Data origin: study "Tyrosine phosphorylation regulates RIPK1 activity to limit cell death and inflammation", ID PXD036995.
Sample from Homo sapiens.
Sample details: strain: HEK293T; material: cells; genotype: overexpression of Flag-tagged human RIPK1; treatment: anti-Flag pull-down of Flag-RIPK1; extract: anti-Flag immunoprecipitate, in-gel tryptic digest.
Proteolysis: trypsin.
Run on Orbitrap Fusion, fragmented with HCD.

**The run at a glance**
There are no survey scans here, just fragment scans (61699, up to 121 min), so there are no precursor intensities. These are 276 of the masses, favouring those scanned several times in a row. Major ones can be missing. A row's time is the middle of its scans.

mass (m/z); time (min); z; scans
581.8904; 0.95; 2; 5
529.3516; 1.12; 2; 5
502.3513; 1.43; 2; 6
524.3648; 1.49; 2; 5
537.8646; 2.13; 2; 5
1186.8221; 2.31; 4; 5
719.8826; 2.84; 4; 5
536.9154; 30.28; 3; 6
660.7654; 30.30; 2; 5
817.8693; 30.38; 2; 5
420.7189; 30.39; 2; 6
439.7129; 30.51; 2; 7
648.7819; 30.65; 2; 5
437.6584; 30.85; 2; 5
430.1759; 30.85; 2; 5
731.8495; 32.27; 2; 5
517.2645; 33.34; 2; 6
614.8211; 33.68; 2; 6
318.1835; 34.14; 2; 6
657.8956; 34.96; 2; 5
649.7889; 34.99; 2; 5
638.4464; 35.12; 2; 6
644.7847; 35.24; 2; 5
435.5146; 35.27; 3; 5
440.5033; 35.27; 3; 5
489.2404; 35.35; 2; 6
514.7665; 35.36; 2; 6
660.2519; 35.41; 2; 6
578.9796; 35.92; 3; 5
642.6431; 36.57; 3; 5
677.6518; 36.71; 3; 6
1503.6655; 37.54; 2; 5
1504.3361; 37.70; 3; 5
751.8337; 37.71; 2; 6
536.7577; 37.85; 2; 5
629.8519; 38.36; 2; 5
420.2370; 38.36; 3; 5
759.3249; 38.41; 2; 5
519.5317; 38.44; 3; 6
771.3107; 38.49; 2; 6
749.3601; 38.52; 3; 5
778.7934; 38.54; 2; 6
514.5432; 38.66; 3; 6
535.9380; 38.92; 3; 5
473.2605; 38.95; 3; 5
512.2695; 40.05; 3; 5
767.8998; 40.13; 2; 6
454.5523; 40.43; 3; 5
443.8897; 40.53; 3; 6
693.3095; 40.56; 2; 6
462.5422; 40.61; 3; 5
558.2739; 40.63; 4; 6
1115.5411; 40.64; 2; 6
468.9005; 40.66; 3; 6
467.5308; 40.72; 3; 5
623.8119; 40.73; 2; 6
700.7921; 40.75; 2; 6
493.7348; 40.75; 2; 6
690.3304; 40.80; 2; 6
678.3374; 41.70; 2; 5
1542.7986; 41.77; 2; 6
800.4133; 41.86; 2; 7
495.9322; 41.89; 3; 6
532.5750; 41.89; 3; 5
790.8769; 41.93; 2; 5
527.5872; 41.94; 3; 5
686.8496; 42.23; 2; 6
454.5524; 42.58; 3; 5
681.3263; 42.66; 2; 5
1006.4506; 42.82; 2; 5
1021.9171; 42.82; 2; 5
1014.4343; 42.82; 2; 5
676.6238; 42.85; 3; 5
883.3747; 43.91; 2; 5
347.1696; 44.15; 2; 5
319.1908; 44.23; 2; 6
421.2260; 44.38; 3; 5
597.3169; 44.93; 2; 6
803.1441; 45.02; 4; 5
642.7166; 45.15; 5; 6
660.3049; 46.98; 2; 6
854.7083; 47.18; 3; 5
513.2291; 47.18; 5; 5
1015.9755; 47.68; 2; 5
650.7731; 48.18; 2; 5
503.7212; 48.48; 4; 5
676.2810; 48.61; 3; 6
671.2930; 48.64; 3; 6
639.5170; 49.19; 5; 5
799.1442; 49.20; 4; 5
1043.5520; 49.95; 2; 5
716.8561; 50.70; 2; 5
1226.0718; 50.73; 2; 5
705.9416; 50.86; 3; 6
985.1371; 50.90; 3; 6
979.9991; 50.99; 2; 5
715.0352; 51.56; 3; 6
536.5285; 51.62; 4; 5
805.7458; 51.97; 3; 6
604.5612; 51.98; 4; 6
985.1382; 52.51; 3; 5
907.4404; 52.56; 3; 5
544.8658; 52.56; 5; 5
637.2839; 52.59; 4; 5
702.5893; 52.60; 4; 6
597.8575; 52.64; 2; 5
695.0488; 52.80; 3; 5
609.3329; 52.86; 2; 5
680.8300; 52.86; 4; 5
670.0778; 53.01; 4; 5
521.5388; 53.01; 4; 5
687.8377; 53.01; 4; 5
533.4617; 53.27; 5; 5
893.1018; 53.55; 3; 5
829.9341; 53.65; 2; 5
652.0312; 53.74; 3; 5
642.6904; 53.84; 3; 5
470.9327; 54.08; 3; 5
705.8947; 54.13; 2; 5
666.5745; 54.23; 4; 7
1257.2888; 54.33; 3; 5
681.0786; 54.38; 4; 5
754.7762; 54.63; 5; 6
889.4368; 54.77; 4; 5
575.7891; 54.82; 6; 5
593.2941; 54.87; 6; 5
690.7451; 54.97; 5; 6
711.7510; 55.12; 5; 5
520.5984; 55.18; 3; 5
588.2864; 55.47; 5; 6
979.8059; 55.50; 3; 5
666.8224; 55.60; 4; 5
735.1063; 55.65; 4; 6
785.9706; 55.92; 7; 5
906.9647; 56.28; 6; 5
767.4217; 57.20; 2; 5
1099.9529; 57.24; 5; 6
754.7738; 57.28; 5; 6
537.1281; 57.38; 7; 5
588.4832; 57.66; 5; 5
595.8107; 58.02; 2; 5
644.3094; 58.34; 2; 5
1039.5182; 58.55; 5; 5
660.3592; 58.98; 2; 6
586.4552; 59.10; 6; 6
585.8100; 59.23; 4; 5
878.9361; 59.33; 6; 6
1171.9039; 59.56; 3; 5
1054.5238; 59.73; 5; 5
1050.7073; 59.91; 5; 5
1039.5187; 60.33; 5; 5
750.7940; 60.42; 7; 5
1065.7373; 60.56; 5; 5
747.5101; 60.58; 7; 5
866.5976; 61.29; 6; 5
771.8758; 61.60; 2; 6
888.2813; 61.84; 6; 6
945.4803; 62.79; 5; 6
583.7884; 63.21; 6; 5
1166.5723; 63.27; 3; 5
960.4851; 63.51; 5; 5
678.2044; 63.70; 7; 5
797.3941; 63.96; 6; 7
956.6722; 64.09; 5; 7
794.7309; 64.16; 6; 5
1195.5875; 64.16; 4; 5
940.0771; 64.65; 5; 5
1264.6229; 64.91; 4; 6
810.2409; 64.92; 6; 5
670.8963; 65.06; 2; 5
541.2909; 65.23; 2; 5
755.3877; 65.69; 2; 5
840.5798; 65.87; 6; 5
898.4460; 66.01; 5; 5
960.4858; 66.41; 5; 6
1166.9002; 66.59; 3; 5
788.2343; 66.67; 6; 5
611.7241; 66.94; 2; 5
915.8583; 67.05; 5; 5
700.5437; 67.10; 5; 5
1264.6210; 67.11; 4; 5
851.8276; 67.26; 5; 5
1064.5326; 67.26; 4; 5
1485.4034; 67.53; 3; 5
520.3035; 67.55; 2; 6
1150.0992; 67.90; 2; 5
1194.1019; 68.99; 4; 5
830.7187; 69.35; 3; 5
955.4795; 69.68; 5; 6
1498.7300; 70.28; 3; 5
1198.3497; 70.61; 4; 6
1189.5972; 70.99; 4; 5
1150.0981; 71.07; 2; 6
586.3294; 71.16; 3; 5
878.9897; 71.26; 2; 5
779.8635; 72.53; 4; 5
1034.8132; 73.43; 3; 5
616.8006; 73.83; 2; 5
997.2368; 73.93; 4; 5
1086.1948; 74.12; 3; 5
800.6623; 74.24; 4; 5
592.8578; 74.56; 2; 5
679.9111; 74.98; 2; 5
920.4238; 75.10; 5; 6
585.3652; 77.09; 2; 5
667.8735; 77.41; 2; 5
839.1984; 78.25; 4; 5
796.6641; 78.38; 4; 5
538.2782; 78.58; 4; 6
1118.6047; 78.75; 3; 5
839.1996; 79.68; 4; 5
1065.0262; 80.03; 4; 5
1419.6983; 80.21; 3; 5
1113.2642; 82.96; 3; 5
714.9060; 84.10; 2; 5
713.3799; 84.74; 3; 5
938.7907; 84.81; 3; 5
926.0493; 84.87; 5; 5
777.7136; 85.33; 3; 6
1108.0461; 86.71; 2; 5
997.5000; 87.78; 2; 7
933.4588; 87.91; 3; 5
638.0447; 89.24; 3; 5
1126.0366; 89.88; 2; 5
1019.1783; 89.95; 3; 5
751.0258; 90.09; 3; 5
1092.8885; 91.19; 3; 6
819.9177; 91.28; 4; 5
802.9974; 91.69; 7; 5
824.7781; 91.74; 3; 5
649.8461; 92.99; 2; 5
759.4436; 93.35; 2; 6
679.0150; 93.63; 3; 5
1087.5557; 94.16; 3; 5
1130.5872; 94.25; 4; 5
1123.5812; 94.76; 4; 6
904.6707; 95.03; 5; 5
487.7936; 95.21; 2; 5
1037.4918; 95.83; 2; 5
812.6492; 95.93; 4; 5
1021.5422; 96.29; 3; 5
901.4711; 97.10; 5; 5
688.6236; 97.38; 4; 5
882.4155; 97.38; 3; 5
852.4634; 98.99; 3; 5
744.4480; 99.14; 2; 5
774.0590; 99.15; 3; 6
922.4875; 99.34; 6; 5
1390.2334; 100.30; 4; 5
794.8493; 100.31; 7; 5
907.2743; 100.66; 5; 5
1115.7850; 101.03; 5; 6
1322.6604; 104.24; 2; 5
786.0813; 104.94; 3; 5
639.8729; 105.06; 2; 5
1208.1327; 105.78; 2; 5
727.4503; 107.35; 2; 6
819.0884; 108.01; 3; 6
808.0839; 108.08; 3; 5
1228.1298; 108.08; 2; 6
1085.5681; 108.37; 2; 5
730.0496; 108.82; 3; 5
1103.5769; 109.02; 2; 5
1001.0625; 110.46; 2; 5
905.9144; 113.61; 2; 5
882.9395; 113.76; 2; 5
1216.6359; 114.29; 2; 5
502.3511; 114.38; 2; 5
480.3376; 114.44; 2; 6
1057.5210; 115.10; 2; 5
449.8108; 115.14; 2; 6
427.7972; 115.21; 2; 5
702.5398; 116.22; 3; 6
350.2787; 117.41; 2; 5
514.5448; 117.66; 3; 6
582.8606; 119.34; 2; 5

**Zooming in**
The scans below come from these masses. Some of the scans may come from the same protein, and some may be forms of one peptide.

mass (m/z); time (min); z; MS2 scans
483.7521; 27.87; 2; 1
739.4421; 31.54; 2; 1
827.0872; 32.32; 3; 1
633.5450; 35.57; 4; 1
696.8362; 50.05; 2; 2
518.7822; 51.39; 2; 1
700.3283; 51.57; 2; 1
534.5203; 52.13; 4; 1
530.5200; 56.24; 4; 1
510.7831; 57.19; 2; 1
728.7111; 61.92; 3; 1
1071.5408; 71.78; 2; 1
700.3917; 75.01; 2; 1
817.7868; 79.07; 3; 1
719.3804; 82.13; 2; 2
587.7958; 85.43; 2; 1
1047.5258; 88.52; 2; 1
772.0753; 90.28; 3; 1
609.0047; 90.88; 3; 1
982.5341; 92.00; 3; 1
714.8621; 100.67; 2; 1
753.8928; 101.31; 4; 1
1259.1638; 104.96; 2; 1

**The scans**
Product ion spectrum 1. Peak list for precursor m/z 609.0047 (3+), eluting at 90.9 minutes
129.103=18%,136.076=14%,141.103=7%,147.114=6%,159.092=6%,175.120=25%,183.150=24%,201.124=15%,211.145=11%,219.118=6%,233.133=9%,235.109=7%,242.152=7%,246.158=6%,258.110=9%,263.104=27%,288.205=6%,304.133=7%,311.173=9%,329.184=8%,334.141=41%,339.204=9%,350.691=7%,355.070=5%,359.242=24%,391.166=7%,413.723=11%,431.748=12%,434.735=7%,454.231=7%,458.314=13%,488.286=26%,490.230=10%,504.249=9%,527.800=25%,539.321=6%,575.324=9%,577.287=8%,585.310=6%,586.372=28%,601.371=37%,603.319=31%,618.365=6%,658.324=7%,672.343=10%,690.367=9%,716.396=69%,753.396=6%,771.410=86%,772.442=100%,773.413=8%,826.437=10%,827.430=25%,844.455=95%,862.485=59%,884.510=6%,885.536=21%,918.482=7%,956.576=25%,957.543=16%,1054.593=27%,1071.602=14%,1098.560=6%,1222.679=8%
What it could be:
#1 LSGVM(ox)VPAPIQDLEALR - 0.99
Fragment assignments: y1 (175.120), y2 (288.205), y3 (359.242), y4 (488.286), y5 (601.371), y6 (716.396), y7 (844.455), y8 (957.543), y9 (1054.593), y9(2+) (527.800), y11 (1222.679), b2 (201.124), b5 (504.249), b6 (603.319), b8 (771.410), y7-H2O (826.437), y7-NH3 (827.430), y7-H2O(2+) (413.723), b4-H2O (339.204), b6-CH4SO (539.321), b6-H2O (585.310), b8-H2O (753.396), a6 (575.324), internal PI-CO (183.150), internal PI (211.145), internal IQ (242.152), internal GVM(ox) (304.133), internal SGVM(ox) (391.166), internal PIQD (454.231)

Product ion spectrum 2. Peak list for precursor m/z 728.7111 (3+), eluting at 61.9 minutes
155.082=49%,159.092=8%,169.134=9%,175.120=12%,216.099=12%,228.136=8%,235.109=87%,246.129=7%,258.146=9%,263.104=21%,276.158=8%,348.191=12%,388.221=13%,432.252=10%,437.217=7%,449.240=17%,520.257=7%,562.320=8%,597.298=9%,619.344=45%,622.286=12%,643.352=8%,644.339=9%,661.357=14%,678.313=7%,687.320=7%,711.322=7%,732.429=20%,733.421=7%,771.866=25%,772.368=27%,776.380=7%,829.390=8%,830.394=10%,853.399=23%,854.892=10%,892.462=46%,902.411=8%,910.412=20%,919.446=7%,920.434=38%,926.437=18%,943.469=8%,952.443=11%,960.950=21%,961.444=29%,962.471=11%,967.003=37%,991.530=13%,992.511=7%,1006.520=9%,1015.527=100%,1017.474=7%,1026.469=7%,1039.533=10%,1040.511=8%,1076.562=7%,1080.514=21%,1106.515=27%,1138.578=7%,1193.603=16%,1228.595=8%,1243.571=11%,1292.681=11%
What it could be:
#1 GPPPARPEYDLVC(cam)IGLTGSGK - 0.99
Fragment assignments: y4 (348.191), y5 (449.240), y6 (562.320), y7 (619.344), y8 (732.429), y9 (892.462), y10 (991.530), y18(2+) (967.003), y19(2+) (1015.527), b2 (155.082), b10 (1080.514), b11 (1193.603), b11(2+) (597.298), b12 (1292.681), y19-H2O(2+) (1006.520)

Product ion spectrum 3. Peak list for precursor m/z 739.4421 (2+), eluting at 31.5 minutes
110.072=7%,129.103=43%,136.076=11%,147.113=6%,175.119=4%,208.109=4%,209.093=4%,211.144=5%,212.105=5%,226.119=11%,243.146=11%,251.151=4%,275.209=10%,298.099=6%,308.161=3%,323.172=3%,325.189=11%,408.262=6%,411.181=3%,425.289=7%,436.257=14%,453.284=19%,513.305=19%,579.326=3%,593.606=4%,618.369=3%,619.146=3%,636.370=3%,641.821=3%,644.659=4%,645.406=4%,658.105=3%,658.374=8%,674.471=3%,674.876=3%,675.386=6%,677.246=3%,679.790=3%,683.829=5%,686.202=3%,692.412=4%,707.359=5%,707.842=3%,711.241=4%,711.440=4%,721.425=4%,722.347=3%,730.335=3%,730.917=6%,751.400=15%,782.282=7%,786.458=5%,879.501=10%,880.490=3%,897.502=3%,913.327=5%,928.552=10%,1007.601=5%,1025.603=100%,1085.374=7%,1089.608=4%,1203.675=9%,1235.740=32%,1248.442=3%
What it could be:
#1 KNPLPPSVGVVDKK - 0.90
Fragment assignments: y1 (147.113), y2 (275.209), y9 (928.552), y10 (1025.603), y10(2+) (513.305), y12 (1235.740), y12(2+) (618.369), b2 (243.146), b4 (453.284), b12 (1203.675), y1-H2O (129.103), y10-H2O (1007.601), b2-NH3 (226.119), b3-NH3 (323.172), b4-NH3 (436.257), a4 (425.289), internal PL (211.144), internal NP (212.105), internal NPL (325.189)

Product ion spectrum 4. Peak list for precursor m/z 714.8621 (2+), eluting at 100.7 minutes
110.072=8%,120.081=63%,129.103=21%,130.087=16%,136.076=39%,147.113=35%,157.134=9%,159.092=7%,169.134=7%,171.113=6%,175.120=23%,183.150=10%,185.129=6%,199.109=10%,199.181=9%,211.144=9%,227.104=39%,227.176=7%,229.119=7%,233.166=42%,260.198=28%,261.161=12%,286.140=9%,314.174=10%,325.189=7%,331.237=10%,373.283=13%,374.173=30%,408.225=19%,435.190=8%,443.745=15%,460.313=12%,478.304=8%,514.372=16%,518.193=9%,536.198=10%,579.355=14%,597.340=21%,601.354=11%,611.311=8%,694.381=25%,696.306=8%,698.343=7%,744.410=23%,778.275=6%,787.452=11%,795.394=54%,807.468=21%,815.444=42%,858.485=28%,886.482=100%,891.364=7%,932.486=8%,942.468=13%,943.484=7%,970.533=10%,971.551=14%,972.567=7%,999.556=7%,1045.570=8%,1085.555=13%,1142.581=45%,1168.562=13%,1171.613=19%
What it could be:
#1 FLPEFPSC(triox)SLLK - 0.90
Fragment assignments: y1 (147.113), y2 (260.198), y3 (373.283), y4 (460.313), y5 (611.311), y6 (698.343), y7 (795.394), y8 (942.468), y10 (1168.562), b2 (261.161), y1-H2O (129.103), y1-NH3 (130.087), a2 (233.166), internal PEF (374.173), imm F (120.081)

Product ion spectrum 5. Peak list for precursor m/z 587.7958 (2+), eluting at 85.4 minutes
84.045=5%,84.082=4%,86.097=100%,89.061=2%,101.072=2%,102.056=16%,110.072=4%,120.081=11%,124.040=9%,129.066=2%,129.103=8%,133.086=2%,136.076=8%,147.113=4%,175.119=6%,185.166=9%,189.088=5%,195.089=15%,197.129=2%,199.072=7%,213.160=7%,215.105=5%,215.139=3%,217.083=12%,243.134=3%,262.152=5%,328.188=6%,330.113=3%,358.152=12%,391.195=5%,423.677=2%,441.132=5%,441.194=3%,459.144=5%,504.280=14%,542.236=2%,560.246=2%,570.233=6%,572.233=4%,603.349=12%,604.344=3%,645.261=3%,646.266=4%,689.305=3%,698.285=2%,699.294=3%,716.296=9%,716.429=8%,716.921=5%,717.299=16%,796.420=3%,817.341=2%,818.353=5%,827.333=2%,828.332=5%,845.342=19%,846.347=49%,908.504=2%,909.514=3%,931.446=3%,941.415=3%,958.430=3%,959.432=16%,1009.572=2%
What it could be:
#1 C(pyrocam)VSELVIESR - 0.70
Fragment assignments: y1 (175.119), y2 (262.152), y3 (391.195), y4 (504.280), y5 (603.349), y6 (716.429), b3 (330.113), b5 (572.233), imm E-H2O (84.045), imm L/I (86.097), imm E (102.056)

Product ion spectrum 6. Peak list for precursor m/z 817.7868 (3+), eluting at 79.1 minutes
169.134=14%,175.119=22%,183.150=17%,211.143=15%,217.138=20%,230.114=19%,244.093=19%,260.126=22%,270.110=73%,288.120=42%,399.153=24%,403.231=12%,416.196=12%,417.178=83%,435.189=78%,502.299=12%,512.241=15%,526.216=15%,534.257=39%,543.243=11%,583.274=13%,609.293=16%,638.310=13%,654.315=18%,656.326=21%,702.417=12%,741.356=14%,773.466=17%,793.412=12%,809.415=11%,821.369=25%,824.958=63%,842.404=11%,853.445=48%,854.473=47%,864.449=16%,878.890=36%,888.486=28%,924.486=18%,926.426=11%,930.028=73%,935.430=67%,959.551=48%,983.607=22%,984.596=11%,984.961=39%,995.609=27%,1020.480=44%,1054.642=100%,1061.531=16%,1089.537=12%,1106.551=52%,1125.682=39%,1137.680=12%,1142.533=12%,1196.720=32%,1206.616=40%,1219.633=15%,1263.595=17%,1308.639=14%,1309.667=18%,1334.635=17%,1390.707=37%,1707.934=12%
What it could be: unidentified
A peptide near this m/z would explain some peaks: QDVEALWENM(ox)AVIDC(cam)FASDHAPHTLEEK/4 at m/z 818.63, with b2 (244.093), b5 (543.243), b6 (656.326), b7 (842.404), y7 (853.445), y9 (1061.531), y11 (1263.595), y12 (1334.635)

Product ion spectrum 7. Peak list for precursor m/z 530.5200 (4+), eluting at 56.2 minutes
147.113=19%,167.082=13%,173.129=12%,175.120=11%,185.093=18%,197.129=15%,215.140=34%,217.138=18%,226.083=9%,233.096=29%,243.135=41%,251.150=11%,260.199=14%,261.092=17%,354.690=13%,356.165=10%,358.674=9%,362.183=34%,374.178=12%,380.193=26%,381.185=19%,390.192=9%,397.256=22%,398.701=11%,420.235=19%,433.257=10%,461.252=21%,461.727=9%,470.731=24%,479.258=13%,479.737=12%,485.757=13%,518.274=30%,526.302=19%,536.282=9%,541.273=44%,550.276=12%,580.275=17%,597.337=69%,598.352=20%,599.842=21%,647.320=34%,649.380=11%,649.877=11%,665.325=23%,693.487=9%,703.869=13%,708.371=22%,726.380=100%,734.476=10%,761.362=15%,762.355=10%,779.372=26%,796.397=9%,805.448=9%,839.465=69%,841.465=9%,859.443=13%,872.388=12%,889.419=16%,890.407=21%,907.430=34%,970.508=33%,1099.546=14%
What it could be:
#1 ELHVGENQIEMLEAEHLK - 0.99
Fragment assignments: y1 (147.113), y2 (260.199), y3 (397.256), y4 (526.302), y5 (597.337), y6 (726.380), y7 (839.465), y7(2+) (420.235), y8 (970.508), y8(2+) (485.757), y9 (1099.546), y9(2+) (550.276), b2 (243.135), b3 (380.193), b4 (479.258), b5 (536.282), b6 (665.325), b7 (779.372), b7(2+) (390.192), b8 (907.430), y6-H2O (708.371), y6-H2O(2+) (354.690), y9-H2O(2+) (541.273), b3-H2O (362.183), b4-H2O (461.252), b5-H2O (518.274), b6-H2O (647.320), b7-H2O (761.362), b7-NH3 (762.355), b7-H2O(2+) (381.185), b8-H2O (889.419), b8-NH3 (890.407), a2 (215.140), internal EM-CO (233.096), internal LH (251.150), internal EM (261.092), internal IEM-H2O (356.165), internal IEM (374.178)

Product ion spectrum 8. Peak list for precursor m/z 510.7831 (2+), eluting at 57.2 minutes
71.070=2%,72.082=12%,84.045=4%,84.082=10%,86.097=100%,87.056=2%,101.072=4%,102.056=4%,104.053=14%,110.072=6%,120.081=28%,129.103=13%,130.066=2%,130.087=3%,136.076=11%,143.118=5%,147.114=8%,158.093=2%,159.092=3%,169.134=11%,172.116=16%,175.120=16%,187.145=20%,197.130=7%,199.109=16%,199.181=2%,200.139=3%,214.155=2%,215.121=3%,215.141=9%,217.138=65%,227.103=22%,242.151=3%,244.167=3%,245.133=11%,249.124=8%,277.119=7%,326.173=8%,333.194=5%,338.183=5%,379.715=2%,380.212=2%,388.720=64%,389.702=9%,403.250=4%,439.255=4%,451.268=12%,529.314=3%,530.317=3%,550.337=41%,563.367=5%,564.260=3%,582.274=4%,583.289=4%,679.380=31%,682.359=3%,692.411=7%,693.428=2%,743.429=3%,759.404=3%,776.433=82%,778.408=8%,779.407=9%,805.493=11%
What it could be:
#1 MLPEVLYR - 0.99
Fragment assignments: y1 (175.120), y2 (338.183), y3 (451.268), y4 (550.337), y5 (679.380), y6 (776.433), y6(2+) (388.720), b2 (245.133), y1-NH3 (158.093), y6-NH3 (759.404), y6-H2O(2+) (379.715), a2 (217.138), internal PE-CO (199.109), internal PE (227.103), internal PEV (326.173), internal LPEV (439.255), imm V (72.082), imm E-H2O (84.045), imm L/I (86.097), imm E (102.056), imm M (104.053), imm Y (136.076)

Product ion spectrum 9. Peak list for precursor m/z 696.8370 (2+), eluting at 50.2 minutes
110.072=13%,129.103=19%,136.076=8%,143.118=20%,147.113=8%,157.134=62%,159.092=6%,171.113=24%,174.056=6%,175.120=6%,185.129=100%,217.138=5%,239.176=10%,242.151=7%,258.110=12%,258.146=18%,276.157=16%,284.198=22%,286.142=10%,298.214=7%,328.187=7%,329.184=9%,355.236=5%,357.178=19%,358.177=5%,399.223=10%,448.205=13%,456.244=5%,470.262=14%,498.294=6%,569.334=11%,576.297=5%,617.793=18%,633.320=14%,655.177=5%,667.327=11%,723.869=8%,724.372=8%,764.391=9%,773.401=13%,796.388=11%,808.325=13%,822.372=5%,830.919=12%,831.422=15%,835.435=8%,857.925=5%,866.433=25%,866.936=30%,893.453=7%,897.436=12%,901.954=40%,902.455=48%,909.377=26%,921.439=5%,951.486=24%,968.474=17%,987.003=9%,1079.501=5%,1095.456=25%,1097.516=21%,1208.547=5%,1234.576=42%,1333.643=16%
What it could be:
#1 IAIWTTEC(cam)ENR - 0.99
Fragment assignments: y1 (175.120), y6 (808.325), y7 (909.377), y8 (1095.456), y9 (1208.547), b2 (185.129), b3 (298.214), a2 (157.134), imm W (159.092)

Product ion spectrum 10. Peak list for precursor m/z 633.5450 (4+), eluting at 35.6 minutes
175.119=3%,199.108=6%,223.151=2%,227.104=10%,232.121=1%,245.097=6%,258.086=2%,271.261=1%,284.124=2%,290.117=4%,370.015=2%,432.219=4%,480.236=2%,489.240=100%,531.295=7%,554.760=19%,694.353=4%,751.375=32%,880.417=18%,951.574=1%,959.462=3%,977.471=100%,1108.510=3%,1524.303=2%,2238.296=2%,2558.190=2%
What it could be: none found
A peptide near this m/z would explain some peaks: SAMPEGYVQER/2 at m/z 633.80, with y1 (175.119), b3 (290.117), y3 (432.219), y5 (694.353), y6 (751.375), y7 (880.417), y8 (977.471), y9 (1108.510)

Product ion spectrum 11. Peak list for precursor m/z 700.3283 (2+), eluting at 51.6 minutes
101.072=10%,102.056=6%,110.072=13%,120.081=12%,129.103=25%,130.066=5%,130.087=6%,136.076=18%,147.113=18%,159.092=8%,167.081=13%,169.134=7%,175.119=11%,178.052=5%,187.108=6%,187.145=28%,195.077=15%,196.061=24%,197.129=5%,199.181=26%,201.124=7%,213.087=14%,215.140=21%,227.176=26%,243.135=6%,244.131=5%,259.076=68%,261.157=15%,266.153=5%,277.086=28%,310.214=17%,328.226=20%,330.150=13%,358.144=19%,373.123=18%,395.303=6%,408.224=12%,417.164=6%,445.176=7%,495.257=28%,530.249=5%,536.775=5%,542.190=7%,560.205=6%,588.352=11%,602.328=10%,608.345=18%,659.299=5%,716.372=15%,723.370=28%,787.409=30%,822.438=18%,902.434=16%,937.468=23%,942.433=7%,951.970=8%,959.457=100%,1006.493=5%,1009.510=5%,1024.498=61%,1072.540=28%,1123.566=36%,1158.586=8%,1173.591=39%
What it could be:
#1 EM(ox)VSDVDLSFNK - 0.99
Fragment assignments: y1 (147.113), y2 (261.157), y3 (408.224), y4 (495.257), y5 (608.345), y6 (723.370), y7 (822.438), y8 (937.468), y9 (1024.498), y10 (1123.566), b2 (277.086), y1-H2O (129.103), y1-NH3 (130.087), y2-NH3 (244.131), y9-H2O (1006.493), b2-CH4SO (213.087), b2-H2O (259.076), b3-H2O (358.144), b4-H2O (445.176), b5-H2O (560.205), a1 (102.056), internal SDVD (417.164), imm F (120.081)
Another precursor seems to contribute: LLTIGDANGEIQR/2 at m/z 700.39, with y1 (175.119), b2 (227.176), b3 (328.226), y5 (602.328), y6 (716.372), y7 (787.409), y8 (902.434), y9 (959.457), y10 (1072.540), y11 (1173.591)

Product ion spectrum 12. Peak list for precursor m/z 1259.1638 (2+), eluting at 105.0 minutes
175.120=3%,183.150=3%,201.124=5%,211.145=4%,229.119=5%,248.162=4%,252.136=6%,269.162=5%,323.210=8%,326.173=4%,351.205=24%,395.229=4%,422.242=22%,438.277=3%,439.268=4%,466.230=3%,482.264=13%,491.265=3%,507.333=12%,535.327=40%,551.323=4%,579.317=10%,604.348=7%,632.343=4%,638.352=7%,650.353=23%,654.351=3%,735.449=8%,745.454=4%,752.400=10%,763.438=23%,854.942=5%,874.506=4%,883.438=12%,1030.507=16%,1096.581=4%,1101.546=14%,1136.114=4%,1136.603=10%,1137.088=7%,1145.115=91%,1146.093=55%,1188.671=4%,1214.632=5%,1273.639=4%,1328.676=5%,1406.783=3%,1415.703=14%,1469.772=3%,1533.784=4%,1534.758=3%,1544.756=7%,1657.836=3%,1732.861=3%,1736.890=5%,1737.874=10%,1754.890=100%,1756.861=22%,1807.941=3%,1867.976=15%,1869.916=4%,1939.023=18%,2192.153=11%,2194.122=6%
What it could be:
#1 DLPPGVALPLESNLAFMNGVSFTK - 0.99
Fragment assignments: y2 (248.162), y3 (395.229), y4 (482.264), y6 (638.352), y7 (752.400), y8 (883.438), y9 (1030.507), y10 (1101.546), y11 (1214.632), y12 (1328.676), y13 (1415.703), y14 (1544.756), y15 (1657.836), y16 (1754.890), y17 (1867.976), y18 (1939.023), y21 (2192.153), y21(2+) (1096.581), y22(2+) (1145.115), b2 (229.119), b3 (326.173), b6 (579.317), b7 (650.353), b8 (763.438), y16-H2O (1736.890), y16-NH3 (1737.874), y22-NH3(2+) (1136.603), b7-H2O (632.343), a2 (201.124), a6 (551.323), a8 (735.449), internal LP-CO (183.150), internal LP (211.145), internal PPG (252.136), internal PPGV (351.205), internal PPGVA (422.242), internal PPGVAL (535.327), internal PLESNL (654.351)

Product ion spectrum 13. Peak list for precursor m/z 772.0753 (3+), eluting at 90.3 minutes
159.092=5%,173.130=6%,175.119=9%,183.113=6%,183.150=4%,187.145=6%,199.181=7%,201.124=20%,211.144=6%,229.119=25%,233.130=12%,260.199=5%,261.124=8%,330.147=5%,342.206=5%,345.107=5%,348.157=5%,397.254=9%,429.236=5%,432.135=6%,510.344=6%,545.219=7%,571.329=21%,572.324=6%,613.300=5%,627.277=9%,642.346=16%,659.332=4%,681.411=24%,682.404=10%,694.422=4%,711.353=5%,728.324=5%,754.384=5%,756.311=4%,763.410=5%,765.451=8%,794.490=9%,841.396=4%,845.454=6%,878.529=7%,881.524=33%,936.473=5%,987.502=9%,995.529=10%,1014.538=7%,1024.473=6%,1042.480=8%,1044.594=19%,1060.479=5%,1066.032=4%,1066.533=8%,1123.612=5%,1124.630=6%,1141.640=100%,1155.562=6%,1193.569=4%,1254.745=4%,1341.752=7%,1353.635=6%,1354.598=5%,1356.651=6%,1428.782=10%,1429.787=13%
What it could be:
#1 LDLSN(deam)NDISSLPYSLGNLHLK - 0.55
#2 LDLSNN(deam)DISSLPYSLGNLHLK - 0.40
The fragments leave the site open.
Fragment assignments (first sequence): y2 (260.199), y3 (397.254), y4 (510.344), y6 (681.411), y7 (794.490), y8 (881.524), y9 (1044.594), y10 (1141.640), y10(2+) (571.329), y11 (1254.745), y12 (1341.752), y13 (1428.782), b2 (229.119), b3 (342.206), b4 (429.236), b10 (1060.479), y10-H2O (1123.612), y10-NH3 (1124.630), b7-NH3 (756.311), b10-H2O (1042.480), b11-H2O (1155.562), a2 (201.124), internal LP-CO (183.150), internal LP (211.144), internal PY-CO (233.130), internal PY (261.124), internal PYS-H2O (330.147), internal N(deam)ND (345.107), internal PYS (348.157), internal SN(deam)ND (432.135), y13 M+1 (1429.787)

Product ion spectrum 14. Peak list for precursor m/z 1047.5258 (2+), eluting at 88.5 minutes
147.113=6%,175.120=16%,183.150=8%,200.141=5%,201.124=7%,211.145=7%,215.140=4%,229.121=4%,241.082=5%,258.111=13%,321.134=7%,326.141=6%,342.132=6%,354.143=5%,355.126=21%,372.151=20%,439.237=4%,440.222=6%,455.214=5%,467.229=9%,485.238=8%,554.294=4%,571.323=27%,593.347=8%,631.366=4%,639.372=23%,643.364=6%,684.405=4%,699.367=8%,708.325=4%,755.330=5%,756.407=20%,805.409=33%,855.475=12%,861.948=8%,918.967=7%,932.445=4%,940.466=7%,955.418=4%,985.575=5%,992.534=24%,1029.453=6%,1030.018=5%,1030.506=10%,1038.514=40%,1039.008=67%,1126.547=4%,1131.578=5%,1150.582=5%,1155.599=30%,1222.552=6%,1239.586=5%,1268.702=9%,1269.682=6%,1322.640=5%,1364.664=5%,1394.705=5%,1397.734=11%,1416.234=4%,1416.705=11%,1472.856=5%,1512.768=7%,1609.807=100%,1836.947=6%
What it could be:
#1 QENLPDEIYHVYSFALR - 0.99
Fragment assignments: y1 (175.120), y5 (593.347), y6 (756.407), y7 (855.475), y8 (992.534), y9 (1155.599), y10 (1268.702), y11 (1397.734), y11(2+) (699.367), y12 (1512.768), y13 (1609.807), y13(2+) (805.409), y14(2+) (861.948), y15 (1836.947), y15(2+) (918.967), b2 (258.111), b3 (372.151), b4 (485.238), b10 (1239.586), b2-NH3 (241.082), b3-H2O (354.143), b3-NH3 (355.126), b4-H2O (467.229), b10-NH3 (1222.552), precursor-H2O(2+) (1038.514), precursor-NH3(2+) (1039.008), internal LP-CO (183.150), internal LP (211.145), internal PDE (342.132), internal LPDE (455.214)

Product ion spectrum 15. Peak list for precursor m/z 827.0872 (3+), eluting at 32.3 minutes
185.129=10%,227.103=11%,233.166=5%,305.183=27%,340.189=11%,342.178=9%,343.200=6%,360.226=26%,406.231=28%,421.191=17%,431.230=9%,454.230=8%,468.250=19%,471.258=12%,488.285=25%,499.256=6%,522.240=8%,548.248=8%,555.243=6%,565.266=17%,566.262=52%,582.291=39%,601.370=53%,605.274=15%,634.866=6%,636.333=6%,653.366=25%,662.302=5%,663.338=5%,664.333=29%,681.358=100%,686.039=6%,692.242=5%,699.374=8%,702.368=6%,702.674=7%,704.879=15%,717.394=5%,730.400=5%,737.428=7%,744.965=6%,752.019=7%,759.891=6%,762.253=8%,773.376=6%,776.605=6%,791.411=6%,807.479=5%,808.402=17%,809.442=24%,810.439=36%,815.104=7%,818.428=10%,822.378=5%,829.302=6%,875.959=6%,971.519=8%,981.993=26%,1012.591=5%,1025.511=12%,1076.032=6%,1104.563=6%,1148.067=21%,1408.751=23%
What it could be:
#1 ALSGTSPDDVQPGPSVGPPSKDKDK - 0.90
Fragment assignments: y9 (971.519), y14 (1408.751), y14(2+) (704.879), y16(2+) (818.428), y17(2+) (875.959), y19(2+) (981.993), y20(2+) (1025.511), y21(2+) (1076.032), y22(2+) (1104.563), y23(2+) (1148.067), b2 (185.129), y6-H2O (702.368), y15-H2O(2+) (759.891), y16-H2O(2+) (809.442), b6-H2O (499.256)

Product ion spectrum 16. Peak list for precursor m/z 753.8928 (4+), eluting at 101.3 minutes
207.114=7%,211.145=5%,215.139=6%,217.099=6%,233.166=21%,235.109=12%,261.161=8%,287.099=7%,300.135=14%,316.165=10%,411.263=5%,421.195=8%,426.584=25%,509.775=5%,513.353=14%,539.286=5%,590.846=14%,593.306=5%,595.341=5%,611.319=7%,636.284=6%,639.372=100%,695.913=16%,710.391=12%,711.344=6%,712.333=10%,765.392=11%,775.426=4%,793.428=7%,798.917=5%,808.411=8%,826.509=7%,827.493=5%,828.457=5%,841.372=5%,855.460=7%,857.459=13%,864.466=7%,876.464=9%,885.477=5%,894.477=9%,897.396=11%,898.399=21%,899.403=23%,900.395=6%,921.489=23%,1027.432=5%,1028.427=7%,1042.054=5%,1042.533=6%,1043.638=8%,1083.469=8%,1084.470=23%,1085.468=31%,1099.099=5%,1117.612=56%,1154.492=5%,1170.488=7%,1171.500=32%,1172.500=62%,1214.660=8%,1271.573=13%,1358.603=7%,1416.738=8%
What it could be:
#1 DGNASGTTLLEALDC(triox)ILPPTRPTDKPLR - 0.35
Fragment assignments: y4 (513.353), y10(2+) (590.846), y11(2+) (639.372), y11(3+) (426.584), y12(2+) (695.913), y18(2+) (1042.054), b3 (287.099), y15-H2O(2+) (876.464), internal PTDKP (539.286)

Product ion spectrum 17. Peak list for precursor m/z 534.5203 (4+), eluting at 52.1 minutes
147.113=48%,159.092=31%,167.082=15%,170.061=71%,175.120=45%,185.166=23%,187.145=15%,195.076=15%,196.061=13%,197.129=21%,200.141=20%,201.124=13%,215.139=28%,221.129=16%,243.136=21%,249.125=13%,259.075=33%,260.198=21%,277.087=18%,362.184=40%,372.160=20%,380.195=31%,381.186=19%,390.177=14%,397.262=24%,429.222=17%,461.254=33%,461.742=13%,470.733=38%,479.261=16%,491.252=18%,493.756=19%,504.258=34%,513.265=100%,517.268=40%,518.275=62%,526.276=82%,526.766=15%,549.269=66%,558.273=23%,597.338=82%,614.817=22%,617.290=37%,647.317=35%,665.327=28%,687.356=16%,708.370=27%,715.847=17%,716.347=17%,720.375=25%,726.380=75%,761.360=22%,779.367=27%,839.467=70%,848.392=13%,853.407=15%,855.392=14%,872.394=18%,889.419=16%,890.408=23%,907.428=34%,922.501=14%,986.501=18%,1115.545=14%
Compared with scan 7, the neutral mass is about 16.00 Da heavier. The peaks in common include scan 7's b7, b8, y1, y2, y3, y5, y6 and y7. Moved by the same mass, divided by the ion's charge: scan 7's y8 to 986.501, y8(2+) to 493.756, y9 to 1115.545, y9(2+) to 558.273.
What it could be:
#1 ELHVGENQIEM(ox)LEAEHLK - 0.99
Fragment assignments: y1 (147.113), y2 (260.198), y3 (397.262), y5 (597.338), y6 (726.380), y7 (839.467), y8 (986.501), y8(2+) (493.756), y9 (1115.545), y9(2+) (558.273), y10(2+) (614.817), b2 (243.136), b3 (380.195), b4 (479.261), b6 (665.327), b7 (779.367), b8 (907.428), y6-H2O (708.370), y8-CH4SO (922.501), y9-CH4SO(2+) (526.276), y9-H2O(2+) (549.269), b3-H2O (362.184), b4-H2O (461.254), b5-H2O (518.275), b6-H2O (647.317), b7-H2O (761.360), b7-H2O(2+) (381.186), b8-H2O (889.419), b8-NH3 (890.408), a2 (215.139), internal EM(ox)-H2O (259.075), internal EM(ox) (277.087)

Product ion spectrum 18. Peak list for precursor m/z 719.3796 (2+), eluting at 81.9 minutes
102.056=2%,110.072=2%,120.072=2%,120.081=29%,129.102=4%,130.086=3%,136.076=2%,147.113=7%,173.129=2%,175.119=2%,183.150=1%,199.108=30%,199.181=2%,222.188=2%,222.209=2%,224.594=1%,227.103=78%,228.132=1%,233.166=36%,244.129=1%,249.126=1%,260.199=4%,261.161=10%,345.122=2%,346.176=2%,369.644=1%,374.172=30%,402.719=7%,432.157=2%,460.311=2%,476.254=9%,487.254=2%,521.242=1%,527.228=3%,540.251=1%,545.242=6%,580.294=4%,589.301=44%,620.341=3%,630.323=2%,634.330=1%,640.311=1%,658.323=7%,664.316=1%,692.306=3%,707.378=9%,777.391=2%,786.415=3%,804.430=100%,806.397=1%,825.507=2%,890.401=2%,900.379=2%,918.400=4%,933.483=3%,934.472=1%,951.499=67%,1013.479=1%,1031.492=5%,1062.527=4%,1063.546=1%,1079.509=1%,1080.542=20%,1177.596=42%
Compared with scan 4, the neutral mass is about 9.03 Da heavier. Shared peaks include scan 4's b2, y1, y2 and y4. Moved by the same mass: that scan's y5 to 620.341, y6 to 707.378, y7 to 804.430, y8 to 951.499, y10 to 1177.596.
What it could be:
#1 FLPEFPSC(cam)SLLK - 0.99
Fragment assignments: y1 (147.113), y2 (260.199), y4 (460.311), y5 (620.341), y6 (707.378), y7 (804.430), y7(2+) (402.719), y8 (951.499), y8(2+) (476.254), y9 (1080.542), y10 (1177.596), y10(2+) (589.301), b2 (261.161), b4 (487.254), b5 (634.330), y1-H2O (129.102), y1-NH3 (130.086), y7-H2O (786.415), y8-H2O (933.483), y8-NH3 (934.472), y9-H2O (1062.527), y10-H2O(2+) (580.294), a2 (233.166), internal PE-CO (199.108), internal PE (227.103), internal PSC(cam) (345.122), internal PEF (374.172), internal PSC(cam)S (432.157), internal PSC(cam)SL (545.242), internal PSC(cam)SLL (658.323), imm E (102.056), imm F (120.081)

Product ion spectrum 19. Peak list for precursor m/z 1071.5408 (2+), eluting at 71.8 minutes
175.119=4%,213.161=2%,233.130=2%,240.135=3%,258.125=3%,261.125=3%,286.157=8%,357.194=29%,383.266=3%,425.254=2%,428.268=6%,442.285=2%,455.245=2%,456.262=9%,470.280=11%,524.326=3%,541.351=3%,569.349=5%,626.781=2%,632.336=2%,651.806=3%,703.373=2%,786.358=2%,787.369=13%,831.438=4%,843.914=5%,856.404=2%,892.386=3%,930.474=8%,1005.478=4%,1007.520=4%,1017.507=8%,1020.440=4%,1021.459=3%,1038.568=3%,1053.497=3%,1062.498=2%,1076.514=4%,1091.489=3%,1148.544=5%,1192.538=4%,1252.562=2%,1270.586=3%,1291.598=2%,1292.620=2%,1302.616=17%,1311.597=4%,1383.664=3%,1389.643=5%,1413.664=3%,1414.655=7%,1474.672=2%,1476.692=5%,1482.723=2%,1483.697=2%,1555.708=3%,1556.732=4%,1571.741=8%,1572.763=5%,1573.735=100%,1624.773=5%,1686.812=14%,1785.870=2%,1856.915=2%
What it could be:
#1 VWAVLPSSPEAC(pam)GAASLQER - 0.90
Fragment assignments: y1 (175.119), y5 (632.336), y6 (703.373), y8 (831.438), y9 (1005.478), y10 (1076.514), y12 (1302.616), y12(2+) (651.806), y13 (1389.643), y14 (1476.692), y15 (1573.735), y15(2+) (787.369), y16 (1686.812), y16(2+) (843.914), y17 (1785.870), y18 (1856.915), b2 (286.157), b3 (357.194), b4 (456.262), b5 (569.349), y15-H2O (1555.708), y15-NH3 (1556.732), a4 (428.268), a5 (541.351), internal VL (213.161), internal WA (258.125), internal WAVL (470.280)

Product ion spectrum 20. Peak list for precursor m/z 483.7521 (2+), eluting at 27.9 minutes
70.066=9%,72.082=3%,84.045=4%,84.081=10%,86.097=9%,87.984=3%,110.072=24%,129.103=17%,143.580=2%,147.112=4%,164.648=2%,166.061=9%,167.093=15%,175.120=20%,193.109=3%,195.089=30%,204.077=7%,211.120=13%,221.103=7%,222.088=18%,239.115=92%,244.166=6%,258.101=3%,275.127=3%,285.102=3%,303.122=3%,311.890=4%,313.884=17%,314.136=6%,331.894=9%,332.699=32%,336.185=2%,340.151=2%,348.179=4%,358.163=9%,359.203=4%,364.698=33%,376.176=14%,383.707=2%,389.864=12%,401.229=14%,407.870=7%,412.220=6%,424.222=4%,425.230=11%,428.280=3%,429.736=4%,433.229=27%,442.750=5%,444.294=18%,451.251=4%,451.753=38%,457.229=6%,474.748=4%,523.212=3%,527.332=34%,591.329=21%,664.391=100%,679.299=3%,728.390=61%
What it could be:
#1 THHM(ox)GVIR - 0.99
Fragment assignments: y1 (175.120), y4 (444.294), y5 (591.329), y6 (728.390), y6(2+) (364.698), y7(2+) (433.229), b2 (239.115), b3 (376.176), b4 (523.212), b6 (679.299), b6(2+) (340.151), y5-CH4SO (527.332), y6-CH4SO (664.391), y6-CH4SO(2+) (332.699), y7-CH4SO(2+) (401.229), b2-H2O (221.103), b3-H2O (358.163), a2 (211.120), a3 (348.179), precursor-CH4SO(2+) (451.753), precursor-H2O(2+) (474.748), internal HH (275.127), internal HM(ox) (285.102), imm V (72.082), imm L/I (86.097), imm H (110.072)

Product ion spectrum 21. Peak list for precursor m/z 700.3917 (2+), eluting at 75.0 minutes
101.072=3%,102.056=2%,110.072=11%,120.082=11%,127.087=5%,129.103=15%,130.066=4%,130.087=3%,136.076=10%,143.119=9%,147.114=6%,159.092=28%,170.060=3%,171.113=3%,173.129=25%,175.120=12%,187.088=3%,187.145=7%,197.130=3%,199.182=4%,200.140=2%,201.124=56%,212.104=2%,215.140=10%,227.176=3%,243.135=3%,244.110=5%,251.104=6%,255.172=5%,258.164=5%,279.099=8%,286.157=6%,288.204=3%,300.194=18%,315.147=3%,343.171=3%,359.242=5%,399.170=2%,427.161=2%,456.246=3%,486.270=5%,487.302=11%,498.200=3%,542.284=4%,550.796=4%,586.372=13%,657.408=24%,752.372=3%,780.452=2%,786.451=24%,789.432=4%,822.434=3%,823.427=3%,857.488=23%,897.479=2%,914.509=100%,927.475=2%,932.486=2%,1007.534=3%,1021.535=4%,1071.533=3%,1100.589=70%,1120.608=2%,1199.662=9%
What it could be:
#1 SLVWGAEAVQALR - 0.99
Fragment assignments: y1 (175.120), y2 (288.204), y3 (359.242), y4 (487.302), y5 (586.372), y6 (657.408), y7 (786.451), y8 (857.488), y9 (914.509), y10 (1100.589), y10(2+) (550.796), y11 (1199.662), b2 (201.124), b3 (300.194), b4 (486.270), y9-NH3 (897.479), y10-NH3(2+) (542.284), a2 (173.129), internal AV-CO (143.119), internal AV (171.113), internal WG (244.110), internal VW-CO (258.164), internal VW (286.157), internal WGA (315.147), imm Q (101.072), imm E (102.056), imm W (159.092)

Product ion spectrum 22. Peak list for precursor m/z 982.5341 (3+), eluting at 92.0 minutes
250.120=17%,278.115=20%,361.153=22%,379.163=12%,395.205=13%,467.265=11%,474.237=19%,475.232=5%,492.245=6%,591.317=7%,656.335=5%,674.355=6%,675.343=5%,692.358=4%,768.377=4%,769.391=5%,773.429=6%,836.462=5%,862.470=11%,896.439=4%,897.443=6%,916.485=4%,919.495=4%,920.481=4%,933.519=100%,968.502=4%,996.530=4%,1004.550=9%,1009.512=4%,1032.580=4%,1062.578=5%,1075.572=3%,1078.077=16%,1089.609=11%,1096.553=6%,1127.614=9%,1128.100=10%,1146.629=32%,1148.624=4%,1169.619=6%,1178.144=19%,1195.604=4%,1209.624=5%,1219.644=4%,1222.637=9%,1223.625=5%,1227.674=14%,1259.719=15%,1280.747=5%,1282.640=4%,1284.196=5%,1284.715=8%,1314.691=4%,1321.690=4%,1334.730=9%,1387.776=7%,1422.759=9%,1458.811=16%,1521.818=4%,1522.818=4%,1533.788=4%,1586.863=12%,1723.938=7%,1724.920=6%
What it could be:
#1 NYTLVTVFGNLHQAQLGGVPGTYQLVR - 0.99
Fragment assignments: y7 (836.462), y8 (933.519), y8(2+) (467.265), y9 (1032.580), y10 (1089.609), y11 (1146.629), y12 (1259.719), y13 (1387.776), y14 (1458.811), y15 (1586.863), y16 (1723.938), y16(2+) (862.470), y19(2+) (1004.550), y20(2+) (1078.077), y21(2+) (1127.614), y22(2+) (1178.144), y23(2+) (1227.674), y24(2+) (1284.196), y25(2+) (1334.730), b2 (278.115), b3 (379.163), b4 (492.245), b5 (591.317), b6 (692.358), b11 (1222.637), y8-NH3 (916.485), y22-NH3(2+) (1169.619), b3-H2O (361.153), b4-H2O (474.237), b6-H2O (674.355), b6-NH3 (675.343), b7-H2O (773.429), b8-H2O (920.481), b21-NH3(2+) (1075.572), a2 (250.120)

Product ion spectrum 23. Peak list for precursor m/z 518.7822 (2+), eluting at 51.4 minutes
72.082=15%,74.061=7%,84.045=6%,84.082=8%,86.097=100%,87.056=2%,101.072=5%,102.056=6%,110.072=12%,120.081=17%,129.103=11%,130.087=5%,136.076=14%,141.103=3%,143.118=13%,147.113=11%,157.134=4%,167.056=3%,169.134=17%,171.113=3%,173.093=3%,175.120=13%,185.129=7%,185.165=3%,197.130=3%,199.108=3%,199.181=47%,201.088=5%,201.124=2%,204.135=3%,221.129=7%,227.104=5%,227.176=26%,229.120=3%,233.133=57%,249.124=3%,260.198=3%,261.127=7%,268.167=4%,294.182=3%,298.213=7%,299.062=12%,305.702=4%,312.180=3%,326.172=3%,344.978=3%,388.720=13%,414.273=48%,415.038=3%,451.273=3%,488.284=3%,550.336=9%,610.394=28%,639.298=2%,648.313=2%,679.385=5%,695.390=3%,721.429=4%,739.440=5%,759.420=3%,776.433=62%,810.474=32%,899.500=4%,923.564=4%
Compared with scan 8, the neutral mass is about 16.00 Da heavier. Shared peaks include scan 8's y1, y3, y4, y5, y6 and y6(2+). Moved by the same mass: scan 8's b2 to 261.127.
What it could be:
#1 M(ox)LPEVLYR - 0.99
Fragment assignments: y1 (175.120), y3 (451.273), y4 (550.336), y5 (679.385), y6 (776.433), y6(2+) (388.720), b2 (261.127), b2-CH4SO (197.130), b3-CH4SO (294.182), a2 (233.133), internal PE-CO (199.108), internal EV-CO (201.124), internal PE (227.104), internal EV (229.120), internal PEV (326.172), imm V (72.082), imm E-H2O (84.045), imm L/I (86.097), imm E (102.056), imm Y (136.076)
Another precursor seems to contribute: LLAEPVPGIK/2 at m/z 518.83, with y1 (147.113), b2 (227.176), y2 (260.198), b3 (298.213), y4 (414.273), y6 (610.394), y7 (739.440), y8 (810.474), y9 (923.564)

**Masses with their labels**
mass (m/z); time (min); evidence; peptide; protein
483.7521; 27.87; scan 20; THHM(ox)GVIR; IBA57
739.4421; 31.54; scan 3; KNPLPPSVGVVDKK; SERBP1
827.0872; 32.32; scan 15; ALSGTSPDDVQPGPSVGPPSKDKDK; NOSIP
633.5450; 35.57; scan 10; unknown; -
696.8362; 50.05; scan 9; IAIWTTEC(cam)ENR; EIF4E
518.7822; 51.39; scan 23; M(ox)LPEVLYR; LRRC40
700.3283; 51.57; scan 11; EM(ox)VSDVDLSFNK; LRRC40
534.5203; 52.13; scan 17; ELHVGENQIEM(ox)LEAEHLK; LRRC40
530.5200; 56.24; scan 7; ELHVGENQIEMLEAEHLK; LRRC40
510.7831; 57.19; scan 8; MLPEVLYR; LRRC40
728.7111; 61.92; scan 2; GPPPARPEYDLVC(cam)IGLTGSGK; ARL15
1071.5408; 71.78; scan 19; VWAVLPSSPEAC(pam)GAASLQER; IBA57
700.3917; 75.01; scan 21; SLVWGAEAVQALR; TSEN34
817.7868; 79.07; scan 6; unknown; -
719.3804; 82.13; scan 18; FLPEFPSC(cam)SLLK; LRRC40
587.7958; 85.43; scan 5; C(pyrocam)VSELVIESR (uncertain); NUP93, if the peptide is right
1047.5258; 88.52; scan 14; QENLPDEIYHVYSFALR; NTMT1
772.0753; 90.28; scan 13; LDLSN(deam)NDISSLPYSLGNLHLK (site uncertain); LRRC40
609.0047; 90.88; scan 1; LSGVM(ox)VPAPIQDLEALR; ATXN10
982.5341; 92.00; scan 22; NYTLVTVFGNLHQAQLGGVPGTYQLVR; NUP93
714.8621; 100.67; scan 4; FLPEFPSC(triox)SLLK; LRRC40
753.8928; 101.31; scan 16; DGNASGTTLLEALDC(triox)ILPPTRPTDKPLR (only a guess); EEF1A1 (or a close relative), if the peptide is right
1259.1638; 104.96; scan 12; DLPPGVALPLESNLAFMNGVSFTK; IBA57

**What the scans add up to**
- Scans 4, 7, 8, 11, 13, 17, 18 and 23: 5 peptides of Leucine-rich repeat-containing protein 40 (LRRC40, Q9H9A6). These scans cover residues 257-286, 317-337, 449-460 and 509-516 of its 602 residues.
- Scans 12, 19 and 20: 3 peptides of Iron-sulfur cluster assembly factor IBA57, mitochondrial (IBA57, Q5T440). These scans cover residues 159-178, 234-257 and 269-276 of its 356 residues.